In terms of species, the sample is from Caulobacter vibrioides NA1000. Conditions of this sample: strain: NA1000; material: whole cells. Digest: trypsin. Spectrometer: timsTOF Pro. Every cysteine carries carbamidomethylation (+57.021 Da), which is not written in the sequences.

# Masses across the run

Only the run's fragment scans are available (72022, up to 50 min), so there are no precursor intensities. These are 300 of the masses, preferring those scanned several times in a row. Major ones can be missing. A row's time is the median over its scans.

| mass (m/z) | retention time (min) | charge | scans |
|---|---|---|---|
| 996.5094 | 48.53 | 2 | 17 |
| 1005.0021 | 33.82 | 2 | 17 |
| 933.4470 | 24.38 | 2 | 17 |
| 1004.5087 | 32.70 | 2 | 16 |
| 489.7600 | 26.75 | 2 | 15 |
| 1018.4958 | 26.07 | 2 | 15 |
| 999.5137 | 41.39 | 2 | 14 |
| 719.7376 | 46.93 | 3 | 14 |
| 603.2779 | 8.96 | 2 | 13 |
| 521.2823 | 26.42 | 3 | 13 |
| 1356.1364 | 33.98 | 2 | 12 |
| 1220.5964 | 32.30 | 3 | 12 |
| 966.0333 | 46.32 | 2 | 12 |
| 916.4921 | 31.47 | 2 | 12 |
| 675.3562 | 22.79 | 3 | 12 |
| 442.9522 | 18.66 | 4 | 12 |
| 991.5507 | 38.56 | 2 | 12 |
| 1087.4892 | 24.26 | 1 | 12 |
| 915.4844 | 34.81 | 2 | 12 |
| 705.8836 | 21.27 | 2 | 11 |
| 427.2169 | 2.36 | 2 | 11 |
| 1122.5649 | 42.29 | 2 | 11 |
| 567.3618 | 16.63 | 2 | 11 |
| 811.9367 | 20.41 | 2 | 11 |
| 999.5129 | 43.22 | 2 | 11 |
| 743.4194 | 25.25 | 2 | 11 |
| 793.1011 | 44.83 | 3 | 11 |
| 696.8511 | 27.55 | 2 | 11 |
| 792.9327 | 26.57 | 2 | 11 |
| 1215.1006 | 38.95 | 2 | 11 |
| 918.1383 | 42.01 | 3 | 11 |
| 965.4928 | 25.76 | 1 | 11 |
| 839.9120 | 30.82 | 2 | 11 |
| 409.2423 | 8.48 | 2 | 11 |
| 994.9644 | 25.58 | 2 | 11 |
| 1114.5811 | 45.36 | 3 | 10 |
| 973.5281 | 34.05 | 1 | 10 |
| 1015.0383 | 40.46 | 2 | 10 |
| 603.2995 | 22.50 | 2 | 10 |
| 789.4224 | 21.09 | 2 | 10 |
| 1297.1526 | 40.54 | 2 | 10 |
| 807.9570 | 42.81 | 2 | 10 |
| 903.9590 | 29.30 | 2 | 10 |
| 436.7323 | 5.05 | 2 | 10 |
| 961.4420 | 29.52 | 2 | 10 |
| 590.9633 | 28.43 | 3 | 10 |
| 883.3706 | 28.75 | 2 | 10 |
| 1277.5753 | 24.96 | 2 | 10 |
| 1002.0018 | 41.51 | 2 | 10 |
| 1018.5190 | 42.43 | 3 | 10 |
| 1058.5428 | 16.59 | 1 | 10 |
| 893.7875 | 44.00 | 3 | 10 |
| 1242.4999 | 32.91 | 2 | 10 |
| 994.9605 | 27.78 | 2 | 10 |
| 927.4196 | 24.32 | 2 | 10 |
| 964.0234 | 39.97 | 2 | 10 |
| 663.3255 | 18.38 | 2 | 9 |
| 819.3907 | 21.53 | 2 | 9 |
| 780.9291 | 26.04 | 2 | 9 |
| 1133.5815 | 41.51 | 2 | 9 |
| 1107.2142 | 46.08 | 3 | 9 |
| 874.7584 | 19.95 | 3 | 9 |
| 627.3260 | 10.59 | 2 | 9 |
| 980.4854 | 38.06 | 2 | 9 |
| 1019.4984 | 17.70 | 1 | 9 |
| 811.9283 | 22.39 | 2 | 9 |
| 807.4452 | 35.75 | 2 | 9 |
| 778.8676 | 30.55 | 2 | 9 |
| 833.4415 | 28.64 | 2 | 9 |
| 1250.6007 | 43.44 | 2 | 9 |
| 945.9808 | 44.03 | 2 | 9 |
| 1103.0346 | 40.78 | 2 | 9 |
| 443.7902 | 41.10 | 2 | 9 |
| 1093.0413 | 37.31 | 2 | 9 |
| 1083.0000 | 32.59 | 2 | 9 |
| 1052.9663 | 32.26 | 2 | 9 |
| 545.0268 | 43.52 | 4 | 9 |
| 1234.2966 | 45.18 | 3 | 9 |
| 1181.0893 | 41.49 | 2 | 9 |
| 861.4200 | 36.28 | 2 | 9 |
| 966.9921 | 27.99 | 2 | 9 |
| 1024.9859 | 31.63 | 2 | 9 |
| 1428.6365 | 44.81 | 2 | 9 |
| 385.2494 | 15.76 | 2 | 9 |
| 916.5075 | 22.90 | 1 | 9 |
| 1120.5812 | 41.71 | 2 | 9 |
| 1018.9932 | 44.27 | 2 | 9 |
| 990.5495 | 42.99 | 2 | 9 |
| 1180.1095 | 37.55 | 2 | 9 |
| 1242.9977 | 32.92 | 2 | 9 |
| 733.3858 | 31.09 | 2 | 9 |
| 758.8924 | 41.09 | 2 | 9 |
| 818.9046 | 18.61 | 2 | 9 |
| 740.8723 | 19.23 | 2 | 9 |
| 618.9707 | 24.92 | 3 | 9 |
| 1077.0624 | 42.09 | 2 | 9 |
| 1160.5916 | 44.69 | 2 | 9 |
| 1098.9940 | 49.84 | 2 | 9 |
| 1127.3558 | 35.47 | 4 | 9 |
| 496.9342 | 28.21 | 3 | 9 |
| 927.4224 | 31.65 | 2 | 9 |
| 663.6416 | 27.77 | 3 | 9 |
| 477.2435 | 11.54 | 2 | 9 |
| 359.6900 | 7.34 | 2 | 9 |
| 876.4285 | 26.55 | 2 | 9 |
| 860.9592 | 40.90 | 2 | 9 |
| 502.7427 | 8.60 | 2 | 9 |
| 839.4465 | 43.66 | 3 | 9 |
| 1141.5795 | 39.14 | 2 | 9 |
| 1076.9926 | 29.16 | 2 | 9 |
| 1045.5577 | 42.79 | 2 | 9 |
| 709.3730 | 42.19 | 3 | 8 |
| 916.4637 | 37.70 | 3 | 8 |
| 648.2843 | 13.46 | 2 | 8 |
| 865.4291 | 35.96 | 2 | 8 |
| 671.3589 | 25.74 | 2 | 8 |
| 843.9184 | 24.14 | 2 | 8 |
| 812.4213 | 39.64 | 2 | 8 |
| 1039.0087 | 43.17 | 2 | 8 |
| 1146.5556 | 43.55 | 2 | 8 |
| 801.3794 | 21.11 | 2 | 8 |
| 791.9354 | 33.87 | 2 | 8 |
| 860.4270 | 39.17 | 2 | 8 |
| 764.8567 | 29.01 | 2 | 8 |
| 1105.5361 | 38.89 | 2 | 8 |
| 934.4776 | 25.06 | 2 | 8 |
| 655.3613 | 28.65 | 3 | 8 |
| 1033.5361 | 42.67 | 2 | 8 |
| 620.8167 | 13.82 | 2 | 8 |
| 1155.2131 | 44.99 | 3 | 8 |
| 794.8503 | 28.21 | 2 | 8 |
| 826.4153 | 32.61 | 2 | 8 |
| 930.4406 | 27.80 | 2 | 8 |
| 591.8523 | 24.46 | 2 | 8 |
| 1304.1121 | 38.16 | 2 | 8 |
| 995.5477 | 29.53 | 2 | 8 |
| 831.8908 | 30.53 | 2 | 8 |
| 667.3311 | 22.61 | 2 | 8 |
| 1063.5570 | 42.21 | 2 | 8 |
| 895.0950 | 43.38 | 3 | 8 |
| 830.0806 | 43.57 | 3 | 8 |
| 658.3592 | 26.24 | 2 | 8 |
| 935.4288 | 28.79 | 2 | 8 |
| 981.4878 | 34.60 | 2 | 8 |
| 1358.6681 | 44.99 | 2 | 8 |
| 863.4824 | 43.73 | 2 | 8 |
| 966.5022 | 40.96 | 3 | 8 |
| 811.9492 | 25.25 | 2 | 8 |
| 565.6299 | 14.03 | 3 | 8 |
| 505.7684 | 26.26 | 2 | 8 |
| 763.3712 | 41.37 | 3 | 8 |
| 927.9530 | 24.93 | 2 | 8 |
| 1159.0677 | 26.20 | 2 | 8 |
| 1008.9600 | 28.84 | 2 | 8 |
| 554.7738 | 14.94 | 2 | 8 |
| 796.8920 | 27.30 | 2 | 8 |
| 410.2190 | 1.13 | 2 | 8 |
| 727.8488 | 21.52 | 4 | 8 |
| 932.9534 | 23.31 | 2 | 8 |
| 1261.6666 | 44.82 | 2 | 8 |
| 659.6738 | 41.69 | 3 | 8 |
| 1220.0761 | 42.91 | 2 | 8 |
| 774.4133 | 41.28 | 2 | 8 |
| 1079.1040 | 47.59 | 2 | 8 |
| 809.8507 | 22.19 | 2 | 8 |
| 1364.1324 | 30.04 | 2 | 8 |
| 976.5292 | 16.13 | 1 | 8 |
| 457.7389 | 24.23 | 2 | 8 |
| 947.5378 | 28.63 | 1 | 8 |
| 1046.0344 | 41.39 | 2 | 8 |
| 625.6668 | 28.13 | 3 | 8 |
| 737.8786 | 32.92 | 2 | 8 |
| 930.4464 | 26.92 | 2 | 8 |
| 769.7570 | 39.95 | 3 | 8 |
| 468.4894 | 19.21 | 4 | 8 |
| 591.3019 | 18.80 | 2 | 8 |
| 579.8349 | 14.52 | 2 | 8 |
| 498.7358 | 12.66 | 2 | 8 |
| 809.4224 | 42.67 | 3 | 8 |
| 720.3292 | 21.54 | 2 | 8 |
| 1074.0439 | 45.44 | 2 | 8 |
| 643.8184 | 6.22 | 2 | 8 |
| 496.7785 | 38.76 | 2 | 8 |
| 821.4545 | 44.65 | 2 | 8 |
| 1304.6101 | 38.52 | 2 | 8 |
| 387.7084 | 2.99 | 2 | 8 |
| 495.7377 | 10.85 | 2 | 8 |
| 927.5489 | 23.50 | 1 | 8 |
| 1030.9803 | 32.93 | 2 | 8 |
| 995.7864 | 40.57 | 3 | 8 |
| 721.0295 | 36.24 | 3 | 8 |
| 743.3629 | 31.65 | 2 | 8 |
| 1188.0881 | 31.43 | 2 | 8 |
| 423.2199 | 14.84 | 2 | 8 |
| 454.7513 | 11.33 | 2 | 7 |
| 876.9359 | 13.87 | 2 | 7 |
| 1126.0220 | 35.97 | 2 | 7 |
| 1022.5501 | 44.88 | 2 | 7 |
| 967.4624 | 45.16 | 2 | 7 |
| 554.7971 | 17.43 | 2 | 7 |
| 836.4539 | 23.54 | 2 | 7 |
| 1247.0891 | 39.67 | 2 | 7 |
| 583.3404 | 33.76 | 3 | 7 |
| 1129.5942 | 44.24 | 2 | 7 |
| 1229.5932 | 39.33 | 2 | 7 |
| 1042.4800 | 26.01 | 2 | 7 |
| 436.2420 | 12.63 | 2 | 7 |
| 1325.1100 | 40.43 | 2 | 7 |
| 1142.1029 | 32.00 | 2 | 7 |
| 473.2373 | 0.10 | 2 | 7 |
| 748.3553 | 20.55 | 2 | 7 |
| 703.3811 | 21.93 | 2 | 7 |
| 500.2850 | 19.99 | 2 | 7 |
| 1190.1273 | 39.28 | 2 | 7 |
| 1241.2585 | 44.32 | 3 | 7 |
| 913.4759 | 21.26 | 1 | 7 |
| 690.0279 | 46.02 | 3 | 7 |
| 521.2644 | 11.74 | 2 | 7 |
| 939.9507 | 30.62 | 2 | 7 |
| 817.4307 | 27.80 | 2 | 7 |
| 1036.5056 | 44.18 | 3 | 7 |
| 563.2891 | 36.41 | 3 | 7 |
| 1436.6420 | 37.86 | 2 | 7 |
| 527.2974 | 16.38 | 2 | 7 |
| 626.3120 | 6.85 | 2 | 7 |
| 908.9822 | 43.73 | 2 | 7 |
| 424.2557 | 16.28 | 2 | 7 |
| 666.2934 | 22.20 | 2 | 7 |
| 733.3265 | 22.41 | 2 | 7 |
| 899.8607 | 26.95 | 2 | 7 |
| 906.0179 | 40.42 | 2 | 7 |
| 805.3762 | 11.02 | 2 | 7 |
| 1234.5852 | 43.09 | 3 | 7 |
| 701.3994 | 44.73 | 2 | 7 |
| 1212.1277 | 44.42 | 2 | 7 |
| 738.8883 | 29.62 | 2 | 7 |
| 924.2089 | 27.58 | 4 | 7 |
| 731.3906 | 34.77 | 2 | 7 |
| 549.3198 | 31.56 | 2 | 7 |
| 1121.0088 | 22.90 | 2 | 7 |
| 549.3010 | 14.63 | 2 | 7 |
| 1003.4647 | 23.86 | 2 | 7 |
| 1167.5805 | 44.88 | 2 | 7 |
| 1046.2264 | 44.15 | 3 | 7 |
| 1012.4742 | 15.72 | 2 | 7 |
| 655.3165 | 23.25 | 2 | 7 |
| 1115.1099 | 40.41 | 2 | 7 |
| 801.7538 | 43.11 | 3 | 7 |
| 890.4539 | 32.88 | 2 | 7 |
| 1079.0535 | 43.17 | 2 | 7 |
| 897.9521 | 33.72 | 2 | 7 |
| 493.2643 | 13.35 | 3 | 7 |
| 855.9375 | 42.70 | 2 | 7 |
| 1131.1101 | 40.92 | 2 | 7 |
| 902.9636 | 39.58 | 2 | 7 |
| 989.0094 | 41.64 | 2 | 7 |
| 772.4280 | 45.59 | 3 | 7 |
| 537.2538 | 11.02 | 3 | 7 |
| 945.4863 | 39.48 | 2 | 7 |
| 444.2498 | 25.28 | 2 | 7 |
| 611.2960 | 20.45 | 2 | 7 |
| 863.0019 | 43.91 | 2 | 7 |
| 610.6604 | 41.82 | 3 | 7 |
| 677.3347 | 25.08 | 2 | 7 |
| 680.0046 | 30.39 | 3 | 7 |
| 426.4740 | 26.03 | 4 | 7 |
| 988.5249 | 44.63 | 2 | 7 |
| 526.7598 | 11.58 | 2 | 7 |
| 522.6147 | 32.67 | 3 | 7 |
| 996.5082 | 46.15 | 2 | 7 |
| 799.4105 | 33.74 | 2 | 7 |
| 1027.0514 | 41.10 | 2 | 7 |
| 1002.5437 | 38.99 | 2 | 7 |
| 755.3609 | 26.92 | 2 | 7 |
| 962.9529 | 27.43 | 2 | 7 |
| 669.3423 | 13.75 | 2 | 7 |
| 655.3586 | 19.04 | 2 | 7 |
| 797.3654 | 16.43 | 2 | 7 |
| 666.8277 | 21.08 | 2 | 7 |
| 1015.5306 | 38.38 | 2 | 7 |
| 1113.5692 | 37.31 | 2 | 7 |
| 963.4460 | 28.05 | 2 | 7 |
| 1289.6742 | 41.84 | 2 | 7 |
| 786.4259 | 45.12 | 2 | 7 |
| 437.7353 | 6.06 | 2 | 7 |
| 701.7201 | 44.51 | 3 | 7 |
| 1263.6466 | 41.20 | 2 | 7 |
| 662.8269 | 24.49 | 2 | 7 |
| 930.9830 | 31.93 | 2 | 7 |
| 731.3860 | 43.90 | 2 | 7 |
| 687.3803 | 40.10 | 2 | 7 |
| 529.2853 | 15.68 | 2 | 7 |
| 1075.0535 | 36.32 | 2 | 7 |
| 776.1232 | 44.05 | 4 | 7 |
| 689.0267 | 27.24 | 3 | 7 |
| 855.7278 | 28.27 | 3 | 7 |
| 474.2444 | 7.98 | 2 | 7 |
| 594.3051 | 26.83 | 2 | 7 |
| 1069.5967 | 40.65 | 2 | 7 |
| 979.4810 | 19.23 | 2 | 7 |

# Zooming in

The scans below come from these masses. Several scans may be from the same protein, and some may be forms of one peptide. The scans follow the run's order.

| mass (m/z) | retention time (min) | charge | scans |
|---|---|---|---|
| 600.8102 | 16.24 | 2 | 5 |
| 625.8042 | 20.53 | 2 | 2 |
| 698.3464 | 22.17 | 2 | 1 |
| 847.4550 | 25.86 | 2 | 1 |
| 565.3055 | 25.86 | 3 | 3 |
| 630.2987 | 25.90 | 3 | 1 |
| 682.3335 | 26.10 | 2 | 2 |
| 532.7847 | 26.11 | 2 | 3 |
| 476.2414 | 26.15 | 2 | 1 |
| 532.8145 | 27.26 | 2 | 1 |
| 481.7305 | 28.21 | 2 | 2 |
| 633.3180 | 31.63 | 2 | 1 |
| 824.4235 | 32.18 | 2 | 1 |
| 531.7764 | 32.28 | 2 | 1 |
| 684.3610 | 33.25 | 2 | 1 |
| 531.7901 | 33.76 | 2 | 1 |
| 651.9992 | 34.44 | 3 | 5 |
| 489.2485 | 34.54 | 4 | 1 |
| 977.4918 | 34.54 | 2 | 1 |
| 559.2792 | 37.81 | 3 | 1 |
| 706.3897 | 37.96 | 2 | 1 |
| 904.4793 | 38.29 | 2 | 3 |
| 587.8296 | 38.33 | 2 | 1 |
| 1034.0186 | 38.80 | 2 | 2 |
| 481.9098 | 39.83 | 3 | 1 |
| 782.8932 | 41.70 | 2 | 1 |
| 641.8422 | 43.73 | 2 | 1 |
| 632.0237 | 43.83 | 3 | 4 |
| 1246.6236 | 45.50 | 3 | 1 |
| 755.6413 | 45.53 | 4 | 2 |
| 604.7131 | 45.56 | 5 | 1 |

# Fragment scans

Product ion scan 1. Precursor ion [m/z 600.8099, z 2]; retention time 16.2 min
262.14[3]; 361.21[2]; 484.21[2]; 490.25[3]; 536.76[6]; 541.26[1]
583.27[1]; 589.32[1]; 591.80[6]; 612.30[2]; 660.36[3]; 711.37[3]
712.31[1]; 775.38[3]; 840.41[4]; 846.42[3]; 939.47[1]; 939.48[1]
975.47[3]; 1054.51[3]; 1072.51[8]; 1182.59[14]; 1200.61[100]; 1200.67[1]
Fragment ions: none
Proposed peptide: not identified

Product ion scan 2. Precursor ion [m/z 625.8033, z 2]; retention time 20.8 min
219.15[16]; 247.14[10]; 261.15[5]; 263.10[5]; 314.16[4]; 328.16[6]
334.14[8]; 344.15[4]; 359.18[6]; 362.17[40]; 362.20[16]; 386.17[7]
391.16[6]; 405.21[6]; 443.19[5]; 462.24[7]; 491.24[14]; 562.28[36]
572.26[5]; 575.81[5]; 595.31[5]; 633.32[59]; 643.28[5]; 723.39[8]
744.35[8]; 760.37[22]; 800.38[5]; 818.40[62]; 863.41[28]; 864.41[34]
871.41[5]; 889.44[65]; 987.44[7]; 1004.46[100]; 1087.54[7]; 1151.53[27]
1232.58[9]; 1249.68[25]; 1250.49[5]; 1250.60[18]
Fragment ions: none
Proposed peptide: unassigned

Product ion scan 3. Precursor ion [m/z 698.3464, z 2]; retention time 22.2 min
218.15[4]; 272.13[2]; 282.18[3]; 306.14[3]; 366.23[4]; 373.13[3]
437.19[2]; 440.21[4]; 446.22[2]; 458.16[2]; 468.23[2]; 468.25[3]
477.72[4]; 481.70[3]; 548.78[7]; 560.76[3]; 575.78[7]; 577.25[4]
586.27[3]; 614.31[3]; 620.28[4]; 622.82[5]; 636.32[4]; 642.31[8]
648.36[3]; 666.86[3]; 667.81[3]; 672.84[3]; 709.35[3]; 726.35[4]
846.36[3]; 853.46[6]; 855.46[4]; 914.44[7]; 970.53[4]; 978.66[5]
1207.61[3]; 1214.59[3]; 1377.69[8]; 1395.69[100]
Fragment ions: 218.15 y(2) +AK, 853.46 y(7), 548.78 y(9)(2+) +EN, 914.44 b(8), 1395.69 parent
Proposed peptide: IGEENKGWTYAK
Confidence: 0.90
Runners-up: n/a

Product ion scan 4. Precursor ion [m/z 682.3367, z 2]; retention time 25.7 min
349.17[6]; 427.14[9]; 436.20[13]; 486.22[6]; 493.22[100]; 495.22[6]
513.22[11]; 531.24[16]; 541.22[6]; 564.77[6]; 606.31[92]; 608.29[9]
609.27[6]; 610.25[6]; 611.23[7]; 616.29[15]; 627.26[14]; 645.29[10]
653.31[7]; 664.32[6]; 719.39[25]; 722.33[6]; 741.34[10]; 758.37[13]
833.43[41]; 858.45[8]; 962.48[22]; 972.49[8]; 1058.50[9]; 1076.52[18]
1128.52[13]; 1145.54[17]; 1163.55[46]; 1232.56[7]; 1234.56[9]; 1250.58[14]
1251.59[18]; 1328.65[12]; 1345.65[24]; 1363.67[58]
Fragment ions: 349.17 y(3) +SDK, 436.20 y(4) +S, 493.22 y(5) +G, 606.31 y(6) +L, 719.39 y(7) +I, 833.43 y(8) +N, 962.48 y(9) +E, 1076.52 y(10) +N, 1163.55 y(11) +S, 1250.58 y(12) +S, 531.24 b(5), 645.29 b(6) +N, 758.37 b(7) +I, 1145.54 y(11)-18, 741.34 b(7)-17, 1363.67 parent, 1251.59 y(12)+i
Proposed peptide: LSSNENILGSSDK
Confidence: 0.99
Runners-up: n/a

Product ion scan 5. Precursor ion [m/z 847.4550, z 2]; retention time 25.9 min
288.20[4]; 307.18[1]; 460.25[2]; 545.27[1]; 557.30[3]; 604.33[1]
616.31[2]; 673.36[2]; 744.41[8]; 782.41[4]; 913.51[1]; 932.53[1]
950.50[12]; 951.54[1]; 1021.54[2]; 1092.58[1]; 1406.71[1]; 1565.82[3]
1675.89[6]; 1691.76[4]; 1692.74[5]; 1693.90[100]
Fragment ions: 288.20 y(2) +LR, 557.30 y(5) +PGD, 782.41 y(8) +PGA, 950.50 y(10) +PA, 1021.54 y(11) +A, 1092.58 y(12) +A, 1565.82 y(17), 460.25 b(4), 673.36 b(7) +AAA, 744.41 b(8) +A, 1406.71 b(16), 1693.90 parent, 545.27 PAYAAA internal
Proposed peptide: KPAYAAAAPAPGAPGDLR
Confidence: 0.90
Runners-up: n/a

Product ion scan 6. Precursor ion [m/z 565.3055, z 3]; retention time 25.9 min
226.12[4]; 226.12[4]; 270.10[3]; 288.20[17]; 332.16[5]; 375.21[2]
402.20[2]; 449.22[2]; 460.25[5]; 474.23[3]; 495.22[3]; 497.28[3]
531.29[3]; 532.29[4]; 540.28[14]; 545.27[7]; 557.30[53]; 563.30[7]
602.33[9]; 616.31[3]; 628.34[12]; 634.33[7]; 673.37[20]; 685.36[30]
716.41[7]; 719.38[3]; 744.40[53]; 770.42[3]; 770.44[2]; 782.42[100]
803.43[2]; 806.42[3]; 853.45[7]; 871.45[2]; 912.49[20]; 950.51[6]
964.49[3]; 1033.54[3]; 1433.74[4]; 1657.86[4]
Same neutral mass as scan 5, in a different charge state and at about the same time. The peaks in common include scan 5's b(4), b(7), b(8), y(2), y(5), y(8) and y(10).
Fragment ions: 288.20 y(2) +LR, 557.30 y(5) +PGD, 628.34 y(6) +A, 685.36 y(7) +G, 782.42 y(8) +P, 853.45 y(9) +A, 950.51 y(10) +P, 460.25 b(4), 531.29 b(5) +A, 602.33 b(6) +A, 673.37 b(7) +A, 744.40 b(8) +A, 912.49 b(10) +PA, 540.28 y(5)-17, 716.41 a(8), 226.12 APG internal, 332.16 PAY internal, 474.23 PAYAA internal, 545.27 PAYAAA internal
Proposed peptide: KPAYAAAAPAPGAPGDLR
Confidence: 0.99
Runners-up: n/a

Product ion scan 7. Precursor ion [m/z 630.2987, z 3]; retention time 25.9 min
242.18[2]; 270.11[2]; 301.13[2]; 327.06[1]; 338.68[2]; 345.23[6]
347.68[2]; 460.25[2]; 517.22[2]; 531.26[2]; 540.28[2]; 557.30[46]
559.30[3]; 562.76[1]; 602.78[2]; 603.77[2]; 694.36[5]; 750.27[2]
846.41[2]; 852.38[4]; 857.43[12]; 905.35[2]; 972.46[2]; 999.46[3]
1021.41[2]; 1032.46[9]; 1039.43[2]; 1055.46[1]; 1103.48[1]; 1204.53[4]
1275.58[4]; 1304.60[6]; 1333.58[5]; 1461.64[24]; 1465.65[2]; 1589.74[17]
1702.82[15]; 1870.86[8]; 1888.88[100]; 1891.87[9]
Fragment ions: 345.23 y(3) +GLR, 460.25 y(4) +D, 557.30 y(5) +P, 694.36 y(6) +H, 347.68 y(6)(2+), 857.43 y(7) +Y, 972.46 y(8) +D, 1103.48 y(9) +M, 1204.53 y(10) +T, 602.78 y(10)(2+), 1275.58 y(11) +A, 1461.64 y(13) +GE, 1589.74 y(14) +K, 1702.82 y(15) +L, 1032.46 b(10), 540.28 y(5)-17, 338.68 y(6)-18(2+), 1888.88 parent, 242.18 LK internal, 270.11 PDG internal
Proposed peptide: GELKGEATMDYHPDGLR
Confidence: 0.99
Runners-up: n/a

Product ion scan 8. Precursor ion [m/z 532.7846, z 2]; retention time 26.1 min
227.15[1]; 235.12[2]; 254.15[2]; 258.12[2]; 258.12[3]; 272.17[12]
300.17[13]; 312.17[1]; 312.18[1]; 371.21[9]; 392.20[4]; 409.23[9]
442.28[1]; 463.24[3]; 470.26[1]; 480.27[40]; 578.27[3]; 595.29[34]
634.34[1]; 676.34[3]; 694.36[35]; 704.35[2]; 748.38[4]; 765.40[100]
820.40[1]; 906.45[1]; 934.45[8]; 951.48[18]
Fragment ions: 409.23 y(3) +PHR, 480.27 y(4) +A, 595.29 y(5) +D, 694.36 y(6) +V, 765.40 y(7) +A, 951.48 y(8) +W, 300.17 b(2) +IW, 371.21 b(3) +A, 392.20 y(3)-17, 463.24 y(4)-17, 578.27 y(5)-17, 748.38 y(7)-17, 934.45 y(8)-17, 272.17 a(2), 235.12 PH internal, 258.12 WA internal
Proposed peptide: IWAVDAPHR
Confidence: 0.99
Runners-up: n/a

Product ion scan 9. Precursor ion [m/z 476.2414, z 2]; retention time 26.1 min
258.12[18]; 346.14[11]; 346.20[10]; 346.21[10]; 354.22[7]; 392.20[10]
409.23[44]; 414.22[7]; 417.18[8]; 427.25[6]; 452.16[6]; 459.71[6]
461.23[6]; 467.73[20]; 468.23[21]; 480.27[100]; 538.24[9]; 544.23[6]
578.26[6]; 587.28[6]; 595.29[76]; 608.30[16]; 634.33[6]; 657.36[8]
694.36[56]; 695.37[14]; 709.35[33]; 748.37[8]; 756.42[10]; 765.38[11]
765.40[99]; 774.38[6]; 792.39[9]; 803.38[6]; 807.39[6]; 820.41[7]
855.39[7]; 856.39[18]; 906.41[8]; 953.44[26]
Against scan 8, the neutral mass is about 113.09 Da lighter. Recurring here: that scan's y(3), y(4), y(5), y(6) and y(7). Shifted by that mass: that scan's b(3) to 258.12 (b(2) here).
Fragment ions: 409.23 y(3) +PHR, 480.27 y(4) +A, 595.29 y(5) +D, 694.36 y(6) +V, 765.40 y(7) +A, 258.12 b(2) +WA, 392.20 y(3)-17, 578.26 y(5)-17, 748.37 y(7)-17, 467.73 parent-17(2+), 468.23 parent-17(2+)+i
Proposed peptide: WAVDAPHR
Confidence: 0.99
Runners-up: n/a

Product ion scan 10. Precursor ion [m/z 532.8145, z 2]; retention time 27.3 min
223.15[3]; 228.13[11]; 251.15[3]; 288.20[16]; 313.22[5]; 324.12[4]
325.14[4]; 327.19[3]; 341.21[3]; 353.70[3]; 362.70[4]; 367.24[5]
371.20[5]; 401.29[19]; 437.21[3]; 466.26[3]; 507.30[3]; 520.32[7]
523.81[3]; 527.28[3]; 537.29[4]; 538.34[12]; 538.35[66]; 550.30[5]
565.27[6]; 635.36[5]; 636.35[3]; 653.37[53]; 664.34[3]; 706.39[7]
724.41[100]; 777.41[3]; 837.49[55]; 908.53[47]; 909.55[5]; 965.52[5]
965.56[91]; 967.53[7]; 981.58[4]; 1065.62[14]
Fragment ions: 288.20 y(2) +LR, 401.29 y(3) +I, 538.35 y(4) +H, 653.37 y(5) +D, 327.19 y(5)(2+), 724.41 y(6) +A, 362.70 y(6)(2+), 837.49 y(7) +L, 908.53 y(8) +A, 965.56 y(9) +G, 228.13 b(3) +VGA, 341.21 b(4) +L, 527.28 b(6) +AD, 664.34 b(7) +H, 635.36 y(5)-18, 636.35 y(5)-17, 706.39 y(6)-18, 353.70 y(6)-18(2+), 313.22 a(4), 523.81 parent-18(2+), 223.15 HI-28 internal, 251.15 HI internal, 437.21 LADH internal
Proposed peptide: VGALADHILR
Confidence: 0.99
Runners-up: n/a

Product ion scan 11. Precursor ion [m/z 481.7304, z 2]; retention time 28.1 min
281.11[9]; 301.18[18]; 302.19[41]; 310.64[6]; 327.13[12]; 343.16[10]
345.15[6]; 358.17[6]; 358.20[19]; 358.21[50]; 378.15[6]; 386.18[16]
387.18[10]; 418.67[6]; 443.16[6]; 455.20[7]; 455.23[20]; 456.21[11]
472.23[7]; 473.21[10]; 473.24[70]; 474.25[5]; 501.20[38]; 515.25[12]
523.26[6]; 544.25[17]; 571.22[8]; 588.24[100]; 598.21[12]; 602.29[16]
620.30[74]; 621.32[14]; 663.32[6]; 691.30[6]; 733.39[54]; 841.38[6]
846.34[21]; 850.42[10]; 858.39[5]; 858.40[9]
Fragment ions: none
Proposed peptide: none found

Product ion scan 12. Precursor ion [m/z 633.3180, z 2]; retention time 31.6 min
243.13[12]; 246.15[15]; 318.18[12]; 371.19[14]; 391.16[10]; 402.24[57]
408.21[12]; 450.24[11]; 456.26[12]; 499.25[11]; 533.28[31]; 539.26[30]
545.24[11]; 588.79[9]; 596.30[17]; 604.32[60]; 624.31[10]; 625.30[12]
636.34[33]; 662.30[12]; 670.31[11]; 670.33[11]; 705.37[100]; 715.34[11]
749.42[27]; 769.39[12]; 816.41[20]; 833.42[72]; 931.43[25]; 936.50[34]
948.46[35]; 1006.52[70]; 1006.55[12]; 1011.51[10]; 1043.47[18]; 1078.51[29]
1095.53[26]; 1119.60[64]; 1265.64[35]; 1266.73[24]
Fragment ions: 246.15 y(2) +AR, 402.24 y(4) +GV, 533.28 y(5) +M, 604.32 y(6) +A, 705.37 y(7) +T, 833.42 y(8) +Q, 948.46 y(9) +D, 1095.53 y(10) +F, 318.18 b(3) +AVF, 662.30 b(6) +DQT, 816.41 y(8)-17, 408.21 y(8)-18(2+), 931.43 y(9)-17, 1078.51 y(10)-17, 539.26 y(10)-18(2+), 588.79 y(11)-18(2+), 715.34 b(7)-18, 624.31 parent-18(2+)
Proposed peptide: AVFDQTAMGVAR
Confidence: 0.99
Runners-up: n/a

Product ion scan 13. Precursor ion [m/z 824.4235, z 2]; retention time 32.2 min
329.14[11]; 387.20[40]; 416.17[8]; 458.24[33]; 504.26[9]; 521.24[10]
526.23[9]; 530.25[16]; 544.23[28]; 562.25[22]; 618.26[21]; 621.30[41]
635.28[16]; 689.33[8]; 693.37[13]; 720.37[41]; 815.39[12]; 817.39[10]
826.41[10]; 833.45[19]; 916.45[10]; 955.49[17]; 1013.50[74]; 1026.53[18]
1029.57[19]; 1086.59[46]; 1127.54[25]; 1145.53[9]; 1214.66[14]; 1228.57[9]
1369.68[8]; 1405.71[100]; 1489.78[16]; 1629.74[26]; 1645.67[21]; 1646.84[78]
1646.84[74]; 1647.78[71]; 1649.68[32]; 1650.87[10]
Fragment ions: 387.20 y(3) +PDR, 458.24 y(4) +A, 621.30 y(5) +Y, 720.37 y(6) +V, 833.45 y(7) +L, 1029.57 y(9) +PV, 1086.59 y(10) +G, 1214.66 y(11) +Q, 1489.78 y(14) +STS, 562.25 b(6), 815.39 b(9) +GPV, 329.14 b(4)-18, 416.17 b(5)-18, 544.23 b(6)-18
Proposed peptide: SASTSQGPVLVYAPDR
Confidence: 0.99
Runners-up: n/a
Probably mixed in: SGQFTNPVQDAADAAR/2 at m/z 824.39, with 521.24 b(5), 635.28 b(6), 817.39 y(8), 916.45 y(9), 1013.50 y(10), 1127.54 y(11), 1145.53 b(11)

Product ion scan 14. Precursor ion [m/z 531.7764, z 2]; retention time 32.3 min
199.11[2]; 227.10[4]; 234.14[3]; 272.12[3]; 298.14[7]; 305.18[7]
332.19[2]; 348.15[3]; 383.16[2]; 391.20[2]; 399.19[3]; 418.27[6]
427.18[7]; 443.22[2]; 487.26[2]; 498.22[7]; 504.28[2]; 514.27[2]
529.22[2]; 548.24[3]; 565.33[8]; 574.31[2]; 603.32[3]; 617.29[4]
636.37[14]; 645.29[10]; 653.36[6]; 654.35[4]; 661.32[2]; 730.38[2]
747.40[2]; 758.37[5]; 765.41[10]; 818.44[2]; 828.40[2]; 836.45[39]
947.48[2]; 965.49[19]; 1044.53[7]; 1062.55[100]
Fragment ions: 234.14 y(2) +SK, 305.18 y(3) +A, 418.27 y(4) +L, 565.33 y(5) +F, 636.37 y(6) +A, 765.41 y(7) +E, 836.45 y(8) +A, 965.49 y(9) +E, 227.10 b(2) +PE, 298.14 b(3) +A, 427.18 b(4) +E, 498.22 b(5) +A, 645.29 b(6) +F, 758.37 b(7) +L, 747.40 y(7)-18, 818.44 y(8)-18, 947.48 y(9)-18, 199.11 a(2), 399.19 a(4), 617.29 a(6), 730.38 a(7), 1062.55 parent, 272.12 AEA internal, 332.19 AFL internal
Proposed peptide: PEAEAFLASK
Confidence: 0.99
Runners-up: n/a

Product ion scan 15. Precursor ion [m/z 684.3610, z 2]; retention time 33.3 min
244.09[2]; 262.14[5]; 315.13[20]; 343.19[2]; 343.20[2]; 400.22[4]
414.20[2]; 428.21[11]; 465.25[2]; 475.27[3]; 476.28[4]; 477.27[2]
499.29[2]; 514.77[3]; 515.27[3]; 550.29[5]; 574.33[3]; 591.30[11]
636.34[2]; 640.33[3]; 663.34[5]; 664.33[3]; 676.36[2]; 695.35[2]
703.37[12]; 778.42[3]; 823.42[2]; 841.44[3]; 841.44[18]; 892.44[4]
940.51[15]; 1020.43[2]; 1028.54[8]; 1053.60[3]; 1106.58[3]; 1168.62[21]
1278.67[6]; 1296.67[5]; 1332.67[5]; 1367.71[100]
Fragment ions: 262.14 y(2) +DK, 476.28 y(4) +LT, 591.30 y(5) +D, 841.44 y(7) +HI, 940.51 y(8) +V, 1053.60 y(9) +I, 1168.62 y(10) +D, 1296.67 y(11) +Q, 315.13 b(3) +AQD, 428.21 b(4) +I, 664.33 b(6) +VH, 892.44 b(8) +ID, 1106.58 b(10) +LT, 823.42 y(7)-18, 1278.67 y(11)-18, 640.33 y(11)-17(2+), 400.22 a(4), 636.34 a(6), 1367.71 parent, 465.25 DIVH internal
Proposed peptide: AQDIVHIDLTDK
Confidence: 0.99
Runners-up: n/a

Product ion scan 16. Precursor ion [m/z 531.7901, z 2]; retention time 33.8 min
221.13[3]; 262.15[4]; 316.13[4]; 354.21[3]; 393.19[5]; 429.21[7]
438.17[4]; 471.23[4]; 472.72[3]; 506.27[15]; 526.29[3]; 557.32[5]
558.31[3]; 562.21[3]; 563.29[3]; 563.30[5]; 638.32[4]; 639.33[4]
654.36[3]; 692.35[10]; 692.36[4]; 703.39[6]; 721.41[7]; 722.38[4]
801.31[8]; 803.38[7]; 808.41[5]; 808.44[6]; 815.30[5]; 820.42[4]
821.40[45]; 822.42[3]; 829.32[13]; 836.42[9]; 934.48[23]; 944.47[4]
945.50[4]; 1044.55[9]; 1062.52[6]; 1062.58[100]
Fragment ions: 262.15 y(2) +SR, 393.19 y(3) +M, 506.27 y(4) +L, 692.36 y(5) +W, 821.40 y(6) +E, 934.48 y(7) +L, 557.32 b(4), 803.38 y(6)-18, 1062.58 parent
Proposed peptide: KLEWLMSR
Confidence: 0.99
Runners-up: n/a

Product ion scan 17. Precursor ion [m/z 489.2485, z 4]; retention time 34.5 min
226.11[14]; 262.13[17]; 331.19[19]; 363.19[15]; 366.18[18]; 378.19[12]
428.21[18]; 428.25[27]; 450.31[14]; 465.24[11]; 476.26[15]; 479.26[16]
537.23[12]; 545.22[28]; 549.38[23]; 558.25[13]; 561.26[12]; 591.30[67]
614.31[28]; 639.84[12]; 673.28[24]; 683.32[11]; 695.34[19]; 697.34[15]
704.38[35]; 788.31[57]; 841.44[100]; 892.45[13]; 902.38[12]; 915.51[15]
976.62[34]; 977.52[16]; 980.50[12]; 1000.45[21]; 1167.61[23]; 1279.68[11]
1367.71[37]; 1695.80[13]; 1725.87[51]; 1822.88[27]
Fragment ions: 363.19 y(3) +TDK, 591.30 y(5) +DL, 704.38 y(6) +I, 841.44 y(7) +H, 1367.71 y(12), 1725.87 y(15) +DDK, 614.31 y(16)(3+) +D, 639.84 y(11)-18(2+), 1822.88 y(16)-18, 366.18 HID internal, 428.21 AQDI internal, 479.26 HIDL internal
Proposed peptide: LDDDKAQDIVHIDLTDK
Confidence: 0.99
Runners-up: n/a

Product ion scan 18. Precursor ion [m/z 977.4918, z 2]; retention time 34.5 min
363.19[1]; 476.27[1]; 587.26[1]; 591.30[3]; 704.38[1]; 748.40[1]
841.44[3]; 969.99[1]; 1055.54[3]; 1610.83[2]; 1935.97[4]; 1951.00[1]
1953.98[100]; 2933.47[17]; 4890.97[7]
Same neutral mass as scan 17, in a different charge state and at about the same time. Recurring here: that scan's y(3), y(5), y(6) and y(7).
Fragment ions: 363.19 y(3) +TDK, 476.27 y(4) +L, 591.30 y(5) +D, 704.38 y(6) +I, 841.44 y(7) +H, 748.40 y(13)(2+), 1610.83 y(14) +D, 587.26 b(5), 1953.98 parent
Proposed peptide: LDDDKAQDIVHIDLTDK
Confidence: 0.90
Runners-up: n/a

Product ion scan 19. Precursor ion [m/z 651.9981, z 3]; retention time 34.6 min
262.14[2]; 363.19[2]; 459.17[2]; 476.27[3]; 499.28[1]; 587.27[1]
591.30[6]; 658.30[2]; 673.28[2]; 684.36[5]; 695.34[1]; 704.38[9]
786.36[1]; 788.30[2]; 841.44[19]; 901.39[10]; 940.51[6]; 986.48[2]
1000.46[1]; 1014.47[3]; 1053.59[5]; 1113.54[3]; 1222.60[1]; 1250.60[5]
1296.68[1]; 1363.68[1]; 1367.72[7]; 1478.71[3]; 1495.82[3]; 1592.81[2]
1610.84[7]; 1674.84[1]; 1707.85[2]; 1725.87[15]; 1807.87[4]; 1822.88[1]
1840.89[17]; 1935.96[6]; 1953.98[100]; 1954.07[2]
Same neutral mass as scan 18, in a different charge state and at about the same time. Shared peaks include that scan's b(5), y(3), y(4), y(5), y(6), y(7) and y(14).
Fragment ions: 262.14 y(2) +DK, 363.19 y(3) +T, 476.27 y(4) +L, 591.30 y(5) +D, 704.38 y(6) +I, 841.44 y(7) +H, 940.51 y(8) +V, 1053.59 y(9) +I, 1296.68 y(11) +QD, 1367.72 y(12) +A, 684.36 y(12)(2+), 1495.82 y(13) +K, 1610.84 y(14) +D, 1725.87 y(15) +D, 1840.89 y(16) +D, 459.17 b(4), 587.27 b(5) +K, 658.30 b(6) +A, 786.36 b(7) +Q, 901.39 b(8) +D, 1014.47 b(9) +I, 1113.54 b(10) +V, 1250.60 b(11) +H, 1363.68 b(12) +I, 1478.71 b(13) +D, 1807.87 b(16) +LTD, 1707.85 y(15)-18, 1822.88 y(16)-18, 1674.84 b(15)-18, 986.48 a(9), 1222.60 a(11), 1953.98 parent
Proposed peptide: LDDDKAQDIVHIDLTDK
Confidence: 0.99
Runners-up: n/a

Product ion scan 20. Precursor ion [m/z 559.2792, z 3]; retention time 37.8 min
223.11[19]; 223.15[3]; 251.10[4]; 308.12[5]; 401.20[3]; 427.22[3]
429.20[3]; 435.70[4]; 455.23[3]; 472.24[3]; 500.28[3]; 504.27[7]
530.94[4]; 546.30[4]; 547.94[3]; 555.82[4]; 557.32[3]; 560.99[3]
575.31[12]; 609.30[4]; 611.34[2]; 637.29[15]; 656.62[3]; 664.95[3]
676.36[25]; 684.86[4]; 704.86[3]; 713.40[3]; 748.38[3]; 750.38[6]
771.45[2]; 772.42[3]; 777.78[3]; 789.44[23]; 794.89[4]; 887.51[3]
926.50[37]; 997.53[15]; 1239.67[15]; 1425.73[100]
Fragment ions: 504.27 y(4), 575.31 y(5) +A, 676.36 y(6) +T, 789.44 y(7) +L, 926.50 y(8) +H, 997.53 y(9) +A, 555.82 y(10)(2+) +L, 1239.67 y(11) +E, 684.86 y(12)(2+) +E, 1425.73 y(13) +G, 794.89 y(14)(2+) +Y, 251.10 b(2) +SY, 308.12 b(3) +G, 772.42 y(7)-17, 611.34 y(11)-18(2+), 704.86 y(13)-17(2+), 223.11 a(2), 401.20 TAEV internal, 429.20 GEEL internal
Proposed peptide: SYGEELAHLTAEVTR
Confidence: 0.99
Runners-up: n/a

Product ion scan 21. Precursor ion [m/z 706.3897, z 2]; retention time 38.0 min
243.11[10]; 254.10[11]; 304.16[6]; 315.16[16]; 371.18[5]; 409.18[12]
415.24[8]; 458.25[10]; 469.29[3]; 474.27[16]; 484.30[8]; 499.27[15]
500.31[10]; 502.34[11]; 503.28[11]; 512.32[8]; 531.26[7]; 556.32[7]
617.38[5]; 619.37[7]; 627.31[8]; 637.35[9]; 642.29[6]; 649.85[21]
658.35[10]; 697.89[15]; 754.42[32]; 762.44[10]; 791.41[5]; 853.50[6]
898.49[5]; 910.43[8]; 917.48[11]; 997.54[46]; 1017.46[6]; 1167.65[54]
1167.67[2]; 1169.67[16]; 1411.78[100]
Fragment ions: 502.34 y(4), 754.42 y(6) +HD, 853.50 y(7) +V, 997.54 y(9) +SG, 499.27 y(9)(2+), 1167.65 y(11) +GL, 649.85 y(12)(2+) +M, 415.24 b(4), 658.35 b(7) +SGV, 910.43 b(9) +HD, 1411.78 parent, 315.16 GLSG internal, 409.18 GVHD internal
Proposed peptide: LMGLSGVHDILTR
Confidence: 0.99
Runners-up: n/a

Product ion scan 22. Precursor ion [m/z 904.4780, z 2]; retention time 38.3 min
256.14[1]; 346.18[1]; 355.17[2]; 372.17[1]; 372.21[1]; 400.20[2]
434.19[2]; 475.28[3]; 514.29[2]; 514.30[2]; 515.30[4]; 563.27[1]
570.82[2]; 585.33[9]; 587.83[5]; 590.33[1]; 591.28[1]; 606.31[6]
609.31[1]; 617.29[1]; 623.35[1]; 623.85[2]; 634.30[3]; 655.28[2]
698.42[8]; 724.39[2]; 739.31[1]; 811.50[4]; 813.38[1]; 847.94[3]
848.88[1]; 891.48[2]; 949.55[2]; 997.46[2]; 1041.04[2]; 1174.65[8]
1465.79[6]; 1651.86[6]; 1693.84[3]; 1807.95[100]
Fragment ions: 514.30 y(4), 585.33 y(5) +A, 698.42 y(6) +I, 811.50 y(7) +I, 1174.65 y(10) +PEH, 587.83 y(10)(2+), 623.35 y(11)(2+) +A, 1465.79 y(13) +GY, 1651.86 y(14) +W, 400.20 b(4), 563.27 b(5) +Y, 634.30 b(6) +A, 997.46 b(9) +PEH, 724.39 y(13)-18(2+), 606.31 a(6), 1807.95 parent, 590.33 PEHII internal
Proposed peptide: VGWGYAPEHIIAPIER
Confidence: 0.99
Runners-up: n/a

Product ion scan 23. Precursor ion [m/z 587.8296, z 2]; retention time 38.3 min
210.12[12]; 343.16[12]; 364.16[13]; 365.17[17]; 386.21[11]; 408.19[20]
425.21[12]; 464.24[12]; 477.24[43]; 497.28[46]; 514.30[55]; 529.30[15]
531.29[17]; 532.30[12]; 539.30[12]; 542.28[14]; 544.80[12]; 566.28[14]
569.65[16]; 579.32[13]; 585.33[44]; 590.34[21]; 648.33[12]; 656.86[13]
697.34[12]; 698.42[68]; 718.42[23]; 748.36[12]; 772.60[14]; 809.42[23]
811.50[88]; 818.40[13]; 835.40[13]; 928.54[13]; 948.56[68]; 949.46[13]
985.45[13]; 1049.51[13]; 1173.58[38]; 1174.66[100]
Compared with scan 22, the neutral mass is about 633.30 Da lighter. Shared peaks include that scan's y(4), y(5), y(6) and y(7). Moved by the same mass: scan 22's b(9) to 364.16 (b(3) here).
Fragment ions: 514.30 y(4), 585.33 y(5) +A, 698.42 y(6) +I, 811.50 y(7) +I, 948.56 y(8) +H, 539.30 y(9)(2+) +E, 364.16 b(3) +PEH, 477.24 b(4) +I, 590.34 b(5) +I, 497.28 y(4)-17, 579.32 parent-17(2+), 1174.66 parent
Proposed peptide: PEHIIAPIER
Confidence: 0.99
Runners-up: n/a

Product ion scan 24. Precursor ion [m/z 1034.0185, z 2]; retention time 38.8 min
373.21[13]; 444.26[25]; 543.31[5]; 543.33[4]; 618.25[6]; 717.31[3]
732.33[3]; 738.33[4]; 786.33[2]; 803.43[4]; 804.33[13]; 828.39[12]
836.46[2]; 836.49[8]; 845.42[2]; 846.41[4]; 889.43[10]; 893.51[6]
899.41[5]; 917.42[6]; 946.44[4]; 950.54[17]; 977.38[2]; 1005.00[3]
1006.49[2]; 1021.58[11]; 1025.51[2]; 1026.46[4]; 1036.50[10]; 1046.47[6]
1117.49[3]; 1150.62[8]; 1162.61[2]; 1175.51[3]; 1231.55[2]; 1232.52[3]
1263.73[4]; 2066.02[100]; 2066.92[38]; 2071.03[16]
Fragment ions: 373.21 y(3) +PTR, 444.26 y(4) +A, 543.33 y(5) +V, 836.49 y(8) +PPV, 893.51 y(9) +G, 950.54 y(10) +G, 1021.58 y(11) +A, 1150.62 y(12) +E, 1263.73 y(13) +I, 618.25 b(5), 804.33 b(6) +W, 917.42 b(7) +I, 1046.47 b(8) +E, 1117.49 b(9) +A, 1231.55 b(11) +GG, 786.33 b(6)-18, 899.41 b(7)-18, 889.43 a(7), 1025.51 parent-17(2+)
Proposed peptide: TLDCQWIEAGGPPVVAPTR
Confidence: 0.99
Runners-up: n/a

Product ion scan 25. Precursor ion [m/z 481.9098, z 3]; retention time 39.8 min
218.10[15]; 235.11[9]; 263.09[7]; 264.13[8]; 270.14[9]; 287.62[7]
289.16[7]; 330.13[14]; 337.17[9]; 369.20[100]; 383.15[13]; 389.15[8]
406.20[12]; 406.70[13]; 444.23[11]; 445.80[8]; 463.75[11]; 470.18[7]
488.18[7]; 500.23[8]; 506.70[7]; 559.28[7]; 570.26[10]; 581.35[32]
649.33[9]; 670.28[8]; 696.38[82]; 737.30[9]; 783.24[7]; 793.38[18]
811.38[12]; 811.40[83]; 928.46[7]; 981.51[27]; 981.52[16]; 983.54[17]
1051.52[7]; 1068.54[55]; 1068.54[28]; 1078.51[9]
Fragment ions: 369.20 y(3) +HGR, 581.35 y(5) +VI, 696.38 y(6) +D, 811.40 y(7) +D, 406.20 y(7)(2+), 981.51 y(9) +GL, 1068.54 y(10) +S, 1051.52 y(10)-17, 235.11 a(2), 330.13 DDV internal, 406.70 y(7)(2+)+i
Proposed peptide: FDISGLDDVIHGR
Confidence: 0.99
Runners-up: n/a

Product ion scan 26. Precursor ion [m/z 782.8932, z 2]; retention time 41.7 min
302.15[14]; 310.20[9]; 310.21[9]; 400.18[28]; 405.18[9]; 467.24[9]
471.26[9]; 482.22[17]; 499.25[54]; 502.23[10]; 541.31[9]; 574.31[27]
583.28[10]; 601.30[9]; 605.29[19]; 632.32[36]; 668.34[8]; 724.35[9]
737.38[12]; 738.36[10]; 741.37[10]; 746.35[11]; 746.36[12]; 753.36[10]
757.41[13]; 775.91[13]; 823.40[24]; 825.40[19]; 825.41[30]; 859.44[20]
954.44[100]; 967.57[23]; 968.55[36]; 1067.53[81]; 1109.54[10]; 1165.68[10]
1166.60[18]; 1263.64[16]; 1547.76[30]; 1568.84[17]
Fragment ions: 605.29 y(6), 823.40 y(8) +AF, 954.44 y(9) +M, 1067.53 y(10) +I, 1166.60 y(11) +V, 1263.64 y(12) +P, 632.32 y(12)(2+), 302.15 b(3) +MVA
Proposed peptide: MVAPVIMAFGSDAQK
Confidence: 0.90
Runners-up: n/a

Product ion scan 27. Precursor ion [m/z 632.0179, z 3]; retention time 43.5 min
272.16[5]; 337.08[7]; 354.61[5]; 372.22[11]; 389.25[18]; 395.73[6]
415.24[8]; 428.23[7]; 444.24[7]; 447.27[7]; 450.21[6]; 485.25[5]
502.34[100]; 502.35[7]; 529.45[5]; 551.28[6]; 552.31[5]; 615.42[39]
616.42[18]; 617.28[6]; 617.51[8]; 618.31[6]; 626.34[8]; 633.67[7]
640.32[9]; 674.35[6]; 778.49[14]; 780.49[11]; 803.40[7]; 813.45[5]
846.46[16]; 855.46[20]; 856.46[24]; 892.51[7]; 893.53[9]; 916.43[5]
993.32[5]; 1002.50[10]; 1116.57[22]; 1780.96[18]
Fragment ions: 389.25 y(3) +TLR, 502.34 y(4) +L, 615.42 y(5) +L, 778.49 y(6) +Y, 892.51 y(7) +N, 1780.96 y(16), 855.46 b(9), 428.23 b(9)(2+), 1116.57 b(11) +FN, 640.32 b(12)(2+) +Y, 372.22 y(3)-17, 846.46 y(15)-18(2+), 626.34 parent-17(3+)
Proposed peptide: IAEGLKGDAFNYLLTLR
Confidence: 0.90
Runners-up: n/a

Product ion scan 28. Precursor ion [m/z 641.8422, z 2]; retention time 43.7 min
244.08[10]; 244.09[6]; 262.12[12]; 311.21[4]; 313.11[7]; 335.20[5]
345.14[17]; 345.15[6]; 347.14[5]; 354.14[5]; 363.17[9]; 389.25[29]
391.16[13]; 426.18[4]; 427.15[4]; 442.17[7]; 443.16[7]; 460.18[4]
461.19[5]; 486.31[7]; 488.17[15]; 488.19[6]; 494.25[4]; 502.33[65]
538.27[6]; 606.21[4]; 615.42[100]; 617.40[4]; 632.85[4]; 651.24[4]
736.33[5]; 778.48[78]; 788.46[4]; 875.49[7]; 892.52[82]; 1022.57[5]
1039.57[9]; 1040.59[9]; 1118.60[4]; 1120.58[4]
Relative to scan 27, the neutral mass is about 611.36 Da lighter. The peaks in common include that scan's y(3), y(4), y(5), y(6) and y(7).
Fragment ions: 389.25 y(3) +TLR, 502.33 y(4) +L, 615.42 y(5) +L, 778.48 y(6) +Y, 892.52 y(7) +N, 244.09 b(3) +GDA, 391.16 b(4) +F, 875.49 y(7)-17, 1022.57 y(8)-17, 488.17 b(5)-17, 651.24 b(6)-17, 363.17 a(4), 262.12 FN internal, 538.27 FNYL internal
Proposed peptide: GDAFNYLLTLR
Confidence: 0.99
Runners-up: n/a

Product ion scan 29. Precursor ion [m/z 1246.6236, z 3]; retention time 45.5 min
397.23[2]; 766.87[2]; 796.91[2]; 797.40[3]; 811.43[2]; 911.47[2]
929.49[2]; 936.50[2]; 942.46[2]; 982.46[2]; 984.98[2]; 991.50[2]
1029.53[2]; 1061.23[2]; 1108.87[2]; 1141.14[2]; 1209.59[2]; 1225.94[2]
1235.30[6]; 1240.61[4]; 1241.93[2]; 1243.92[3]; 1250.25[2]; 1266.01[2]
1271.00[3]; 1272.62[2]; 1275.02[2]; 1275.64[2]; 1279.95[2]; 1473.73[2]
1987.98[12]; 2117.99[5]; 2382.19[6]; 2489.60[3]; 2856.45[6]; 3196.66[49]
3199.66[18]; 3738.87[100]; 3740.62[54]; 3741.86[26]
Fragment ions: 797.40 y(6), 982.46 y(16)(2+), 2117.99 y(18) +GP, 1272.62 y(22)(2+), 936.50 b(18)(2+), 1240.61 parent-18(3+)
Proposed peptide: MDTPGIQIKPLPTLDGPPDNEQEINQVFFDNVR
Confidence: 0.60
Runners-up: n/a

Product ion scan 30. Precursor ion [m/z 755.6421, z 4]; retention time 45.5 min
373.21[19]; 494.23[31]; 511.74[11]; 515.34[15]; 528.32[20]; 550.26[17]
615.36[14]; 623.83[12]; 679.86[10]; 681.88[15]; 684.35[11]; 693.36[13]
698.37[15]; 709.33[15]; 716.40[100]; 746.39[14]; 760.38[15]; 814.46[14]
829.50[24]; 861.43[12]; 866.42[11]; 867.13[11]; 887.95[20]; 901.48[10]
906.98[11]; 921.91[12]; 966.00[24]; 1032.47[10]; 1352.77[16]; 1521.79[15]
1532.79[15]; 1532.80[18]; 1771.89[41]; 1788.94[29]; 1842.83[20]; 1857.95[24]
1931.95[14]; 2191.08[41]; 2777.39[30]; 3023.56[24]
Fragment ions: 528.32 y(4), 615.36 y(5) +S, 716.40 y(6) +T, 829.50 y(7) +L, 679.86 y(12)(2+), 1771.89 y(15) +HFE, 494.23 b(5), 709.33 b(7) +TN, 511.74 b(10)(2+) +IAE, 693.36 b(13)(2+) +IIH, 1532.79 b(14) +F, 887.95 b(16)(2+) +EL, 2191.08 b(20), 684.35 b(13)-18(2+), 1857.95 b(17)-18
Proposed peptide: IGDHATNIAEIIHFELTGEELTSQRPK
Confidence: 0.90
Runners-up: n/a

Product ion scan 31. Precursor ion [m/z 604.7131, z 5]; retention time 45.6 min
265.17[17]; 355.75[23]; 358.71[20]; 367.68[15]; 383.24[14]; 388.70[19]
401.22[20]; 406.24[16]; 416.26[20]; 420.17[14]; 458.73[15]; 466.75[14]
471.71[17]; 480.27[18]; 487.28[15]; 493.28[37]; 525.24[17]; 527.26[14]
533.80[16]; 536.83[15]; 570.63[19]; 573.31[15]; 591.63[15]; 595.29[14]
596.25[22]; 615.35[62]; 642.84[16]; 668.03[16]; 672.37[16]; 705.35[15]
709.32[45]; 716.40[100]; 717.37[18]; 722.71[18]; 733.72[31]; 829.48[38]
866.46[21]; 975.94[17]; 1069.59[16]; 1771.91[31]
The same neutral mass as scan 30, at another charge and at about the same time. Recurring here: that scan's b(7), y(5), y(6) and y(15).
Fragment ions: 615.35 y(5), 716.40 y(6) +T, 358.71 y(6)(2+), 829.48 y(7) +L, 1771.91 y(15), 866.46 y(23)(3+), 595.29 b(6), 709.32 b(7) +N, 383.24 y(3)-17, 406.24 y(7)-18(2+), 493.28 EIIH internal, 527.26 IHFE internal
Proposed peptide: IGDHATNIAEIIHFELTGEELTSQRPK
Confidence: 0.90
Runners-up: n/a

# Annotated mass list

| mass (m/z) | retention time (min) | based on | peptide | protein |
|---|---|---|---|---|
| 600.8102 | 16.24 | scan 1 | no label | - |
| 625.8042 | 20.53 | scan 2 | no label | - |
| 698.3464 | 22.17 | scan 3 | IGEENKGWTYAK | Acyl-CoA dehydrogenase (A0A0H3C9U5) |
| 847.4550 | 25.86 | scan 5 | KPAYAAAAPAPGAPGDLR | cpaM |
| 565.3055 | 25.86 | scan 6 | KPAYAAAAPAPGAPGDLR | cpaM |
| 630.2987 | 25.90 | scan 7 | GELKGEATMDYHPDGLR | histidine kinase (A0A0H3CB79) |
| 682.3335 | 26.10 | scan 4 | LSSNENILGSSDK | hisC1 |
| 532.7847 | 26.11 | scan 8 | IWAVDAPHR | rsfS |
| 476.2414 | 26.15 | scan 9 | WAVDAPHR | rsfS |
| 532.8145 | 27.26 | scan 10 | VGALADHILR | rsfS |
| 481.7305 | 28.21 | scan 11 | no label | - |
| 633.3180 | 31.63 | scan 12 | AVFDQTAMGVAR | histidine kinase (A0A0H3CB79) |
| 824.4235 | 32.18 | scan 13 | SASTSQGPVLVYAPDR | ADP-heptose:LPS heptosyltransferase (A0A0H3CD77) |
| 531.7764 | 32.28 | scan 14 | PEAEAFLASK | hisC1 |
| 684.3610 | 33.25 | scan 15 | AQDIVHIDLTDK | rsfS |
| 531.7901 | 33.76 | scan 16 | KLEWLMSR | cpaM |
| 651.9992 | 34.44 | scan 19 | LDDDKAQDIVHIDLTDK | rsfS |
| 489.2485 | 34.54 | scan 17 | LDDDKAQDIVHIDLTDK | rsfS |
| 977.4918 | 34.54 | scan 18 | LDDDKAQDIVHIDLTDK | rsfS |
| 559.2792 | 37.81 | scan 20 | SYGEELAHLTAEVTR | phoU |
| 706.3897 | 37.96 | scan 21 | LMGLSGVHDILTR | histidine kinase (A0A0H3CB79) |
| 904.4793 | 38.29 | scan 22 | VGWGYAPEHIIAPIER | hisC1 |
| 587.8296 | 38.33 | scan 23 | PEHIIAPIER | hisC1 |
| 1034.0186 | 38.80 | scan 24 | TLDCQWIEAGGPPVVAPTR | histidine kinase (A0A0H3CB79) |
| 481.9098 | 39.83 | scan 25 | FDISGLDDVIHGR | MarR/EmrR family transcriptional regulator (A0A0H3CBP9) |
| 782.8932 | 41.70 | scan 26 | MVAPVIMAFGSDAQK | Acyl-CoA dehydrogenase (A0A0H3C9U5) |
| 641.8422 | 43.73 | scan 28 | GDAFNYLLTLR | TVP38/TMEM64 family membrane protein (A0A0H3C414) |
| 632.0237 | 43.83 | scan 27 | IAEGLKGDAFNYLLTLR | TVP38/TMEM64 family membrane protein (A0A0H3C414) |
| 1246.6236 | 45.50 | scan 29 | MDTPGIQIKPLPTLDGPPDNEQEINQVFFDNVR (uncertain) | Acyl-CoA dehydrogenase (A0A0H3C9U5), if the peptide is right |
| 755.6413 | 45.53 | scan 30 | IGDHATNIAEIIHFELTGEELTSQRPK | phoU |
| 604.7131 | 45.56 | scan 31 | IGDHATNIAEIIHFELTGEELTSQRPK | phoU |

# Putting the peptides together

- Scans 3 and 26: 2 peptides of Acyl-CoA dehydrogenase (CCNA_02215, A0A0H3C9U5). These scans cover residues 98-112 and 233-244 of its 403 residues. Scan 29 may belong here too.
- Scans 4, 14, 22 and 23: 4 peptides of Histidinol-phosphate aminotransferase 1 (hisC1, Q9A671). These scans cover residues 28-40, 225-240 and 311-320 of its 359 residues.
- Scans 5, 6 and 16: 2 peptides of Polysaccharide deacetylase cpaM (cpaM, A0A0H3CCI5). These scans cover residues 8-25 and 266-273 of its 394 residues.
- Scans 7, 12, 21 and 24: 4 peptides of histidine kinase (CCNA_03272, A0A0H3CB79). These scans cover residues 148-159, 316-328, 407-425 and 439-455 of its 473 residues.
- Scans 8, 9, 10, 15, 17, 18 and 19: 5 peptides of Ribosomal silencing factor RsfS (rsfS, A0A0H3CCI2). These scans cover residues 42-58, 76-85 and 131-139 of its 143 residues.
- Scans 20, 30 and 31: 2 peptides of Phosphate-specific transport system accessory protein PhoU homolog (phoU, B8GYG5). These scans cover residues 8-22 and 198-224 of its 230 residues.
- Scans 27 and 28: 2 peptides of TVP38/TMEM64 family membrane protein (CCNA_00563, A0A0H3C414). These scans cover residues 131-147 of its 245 residues.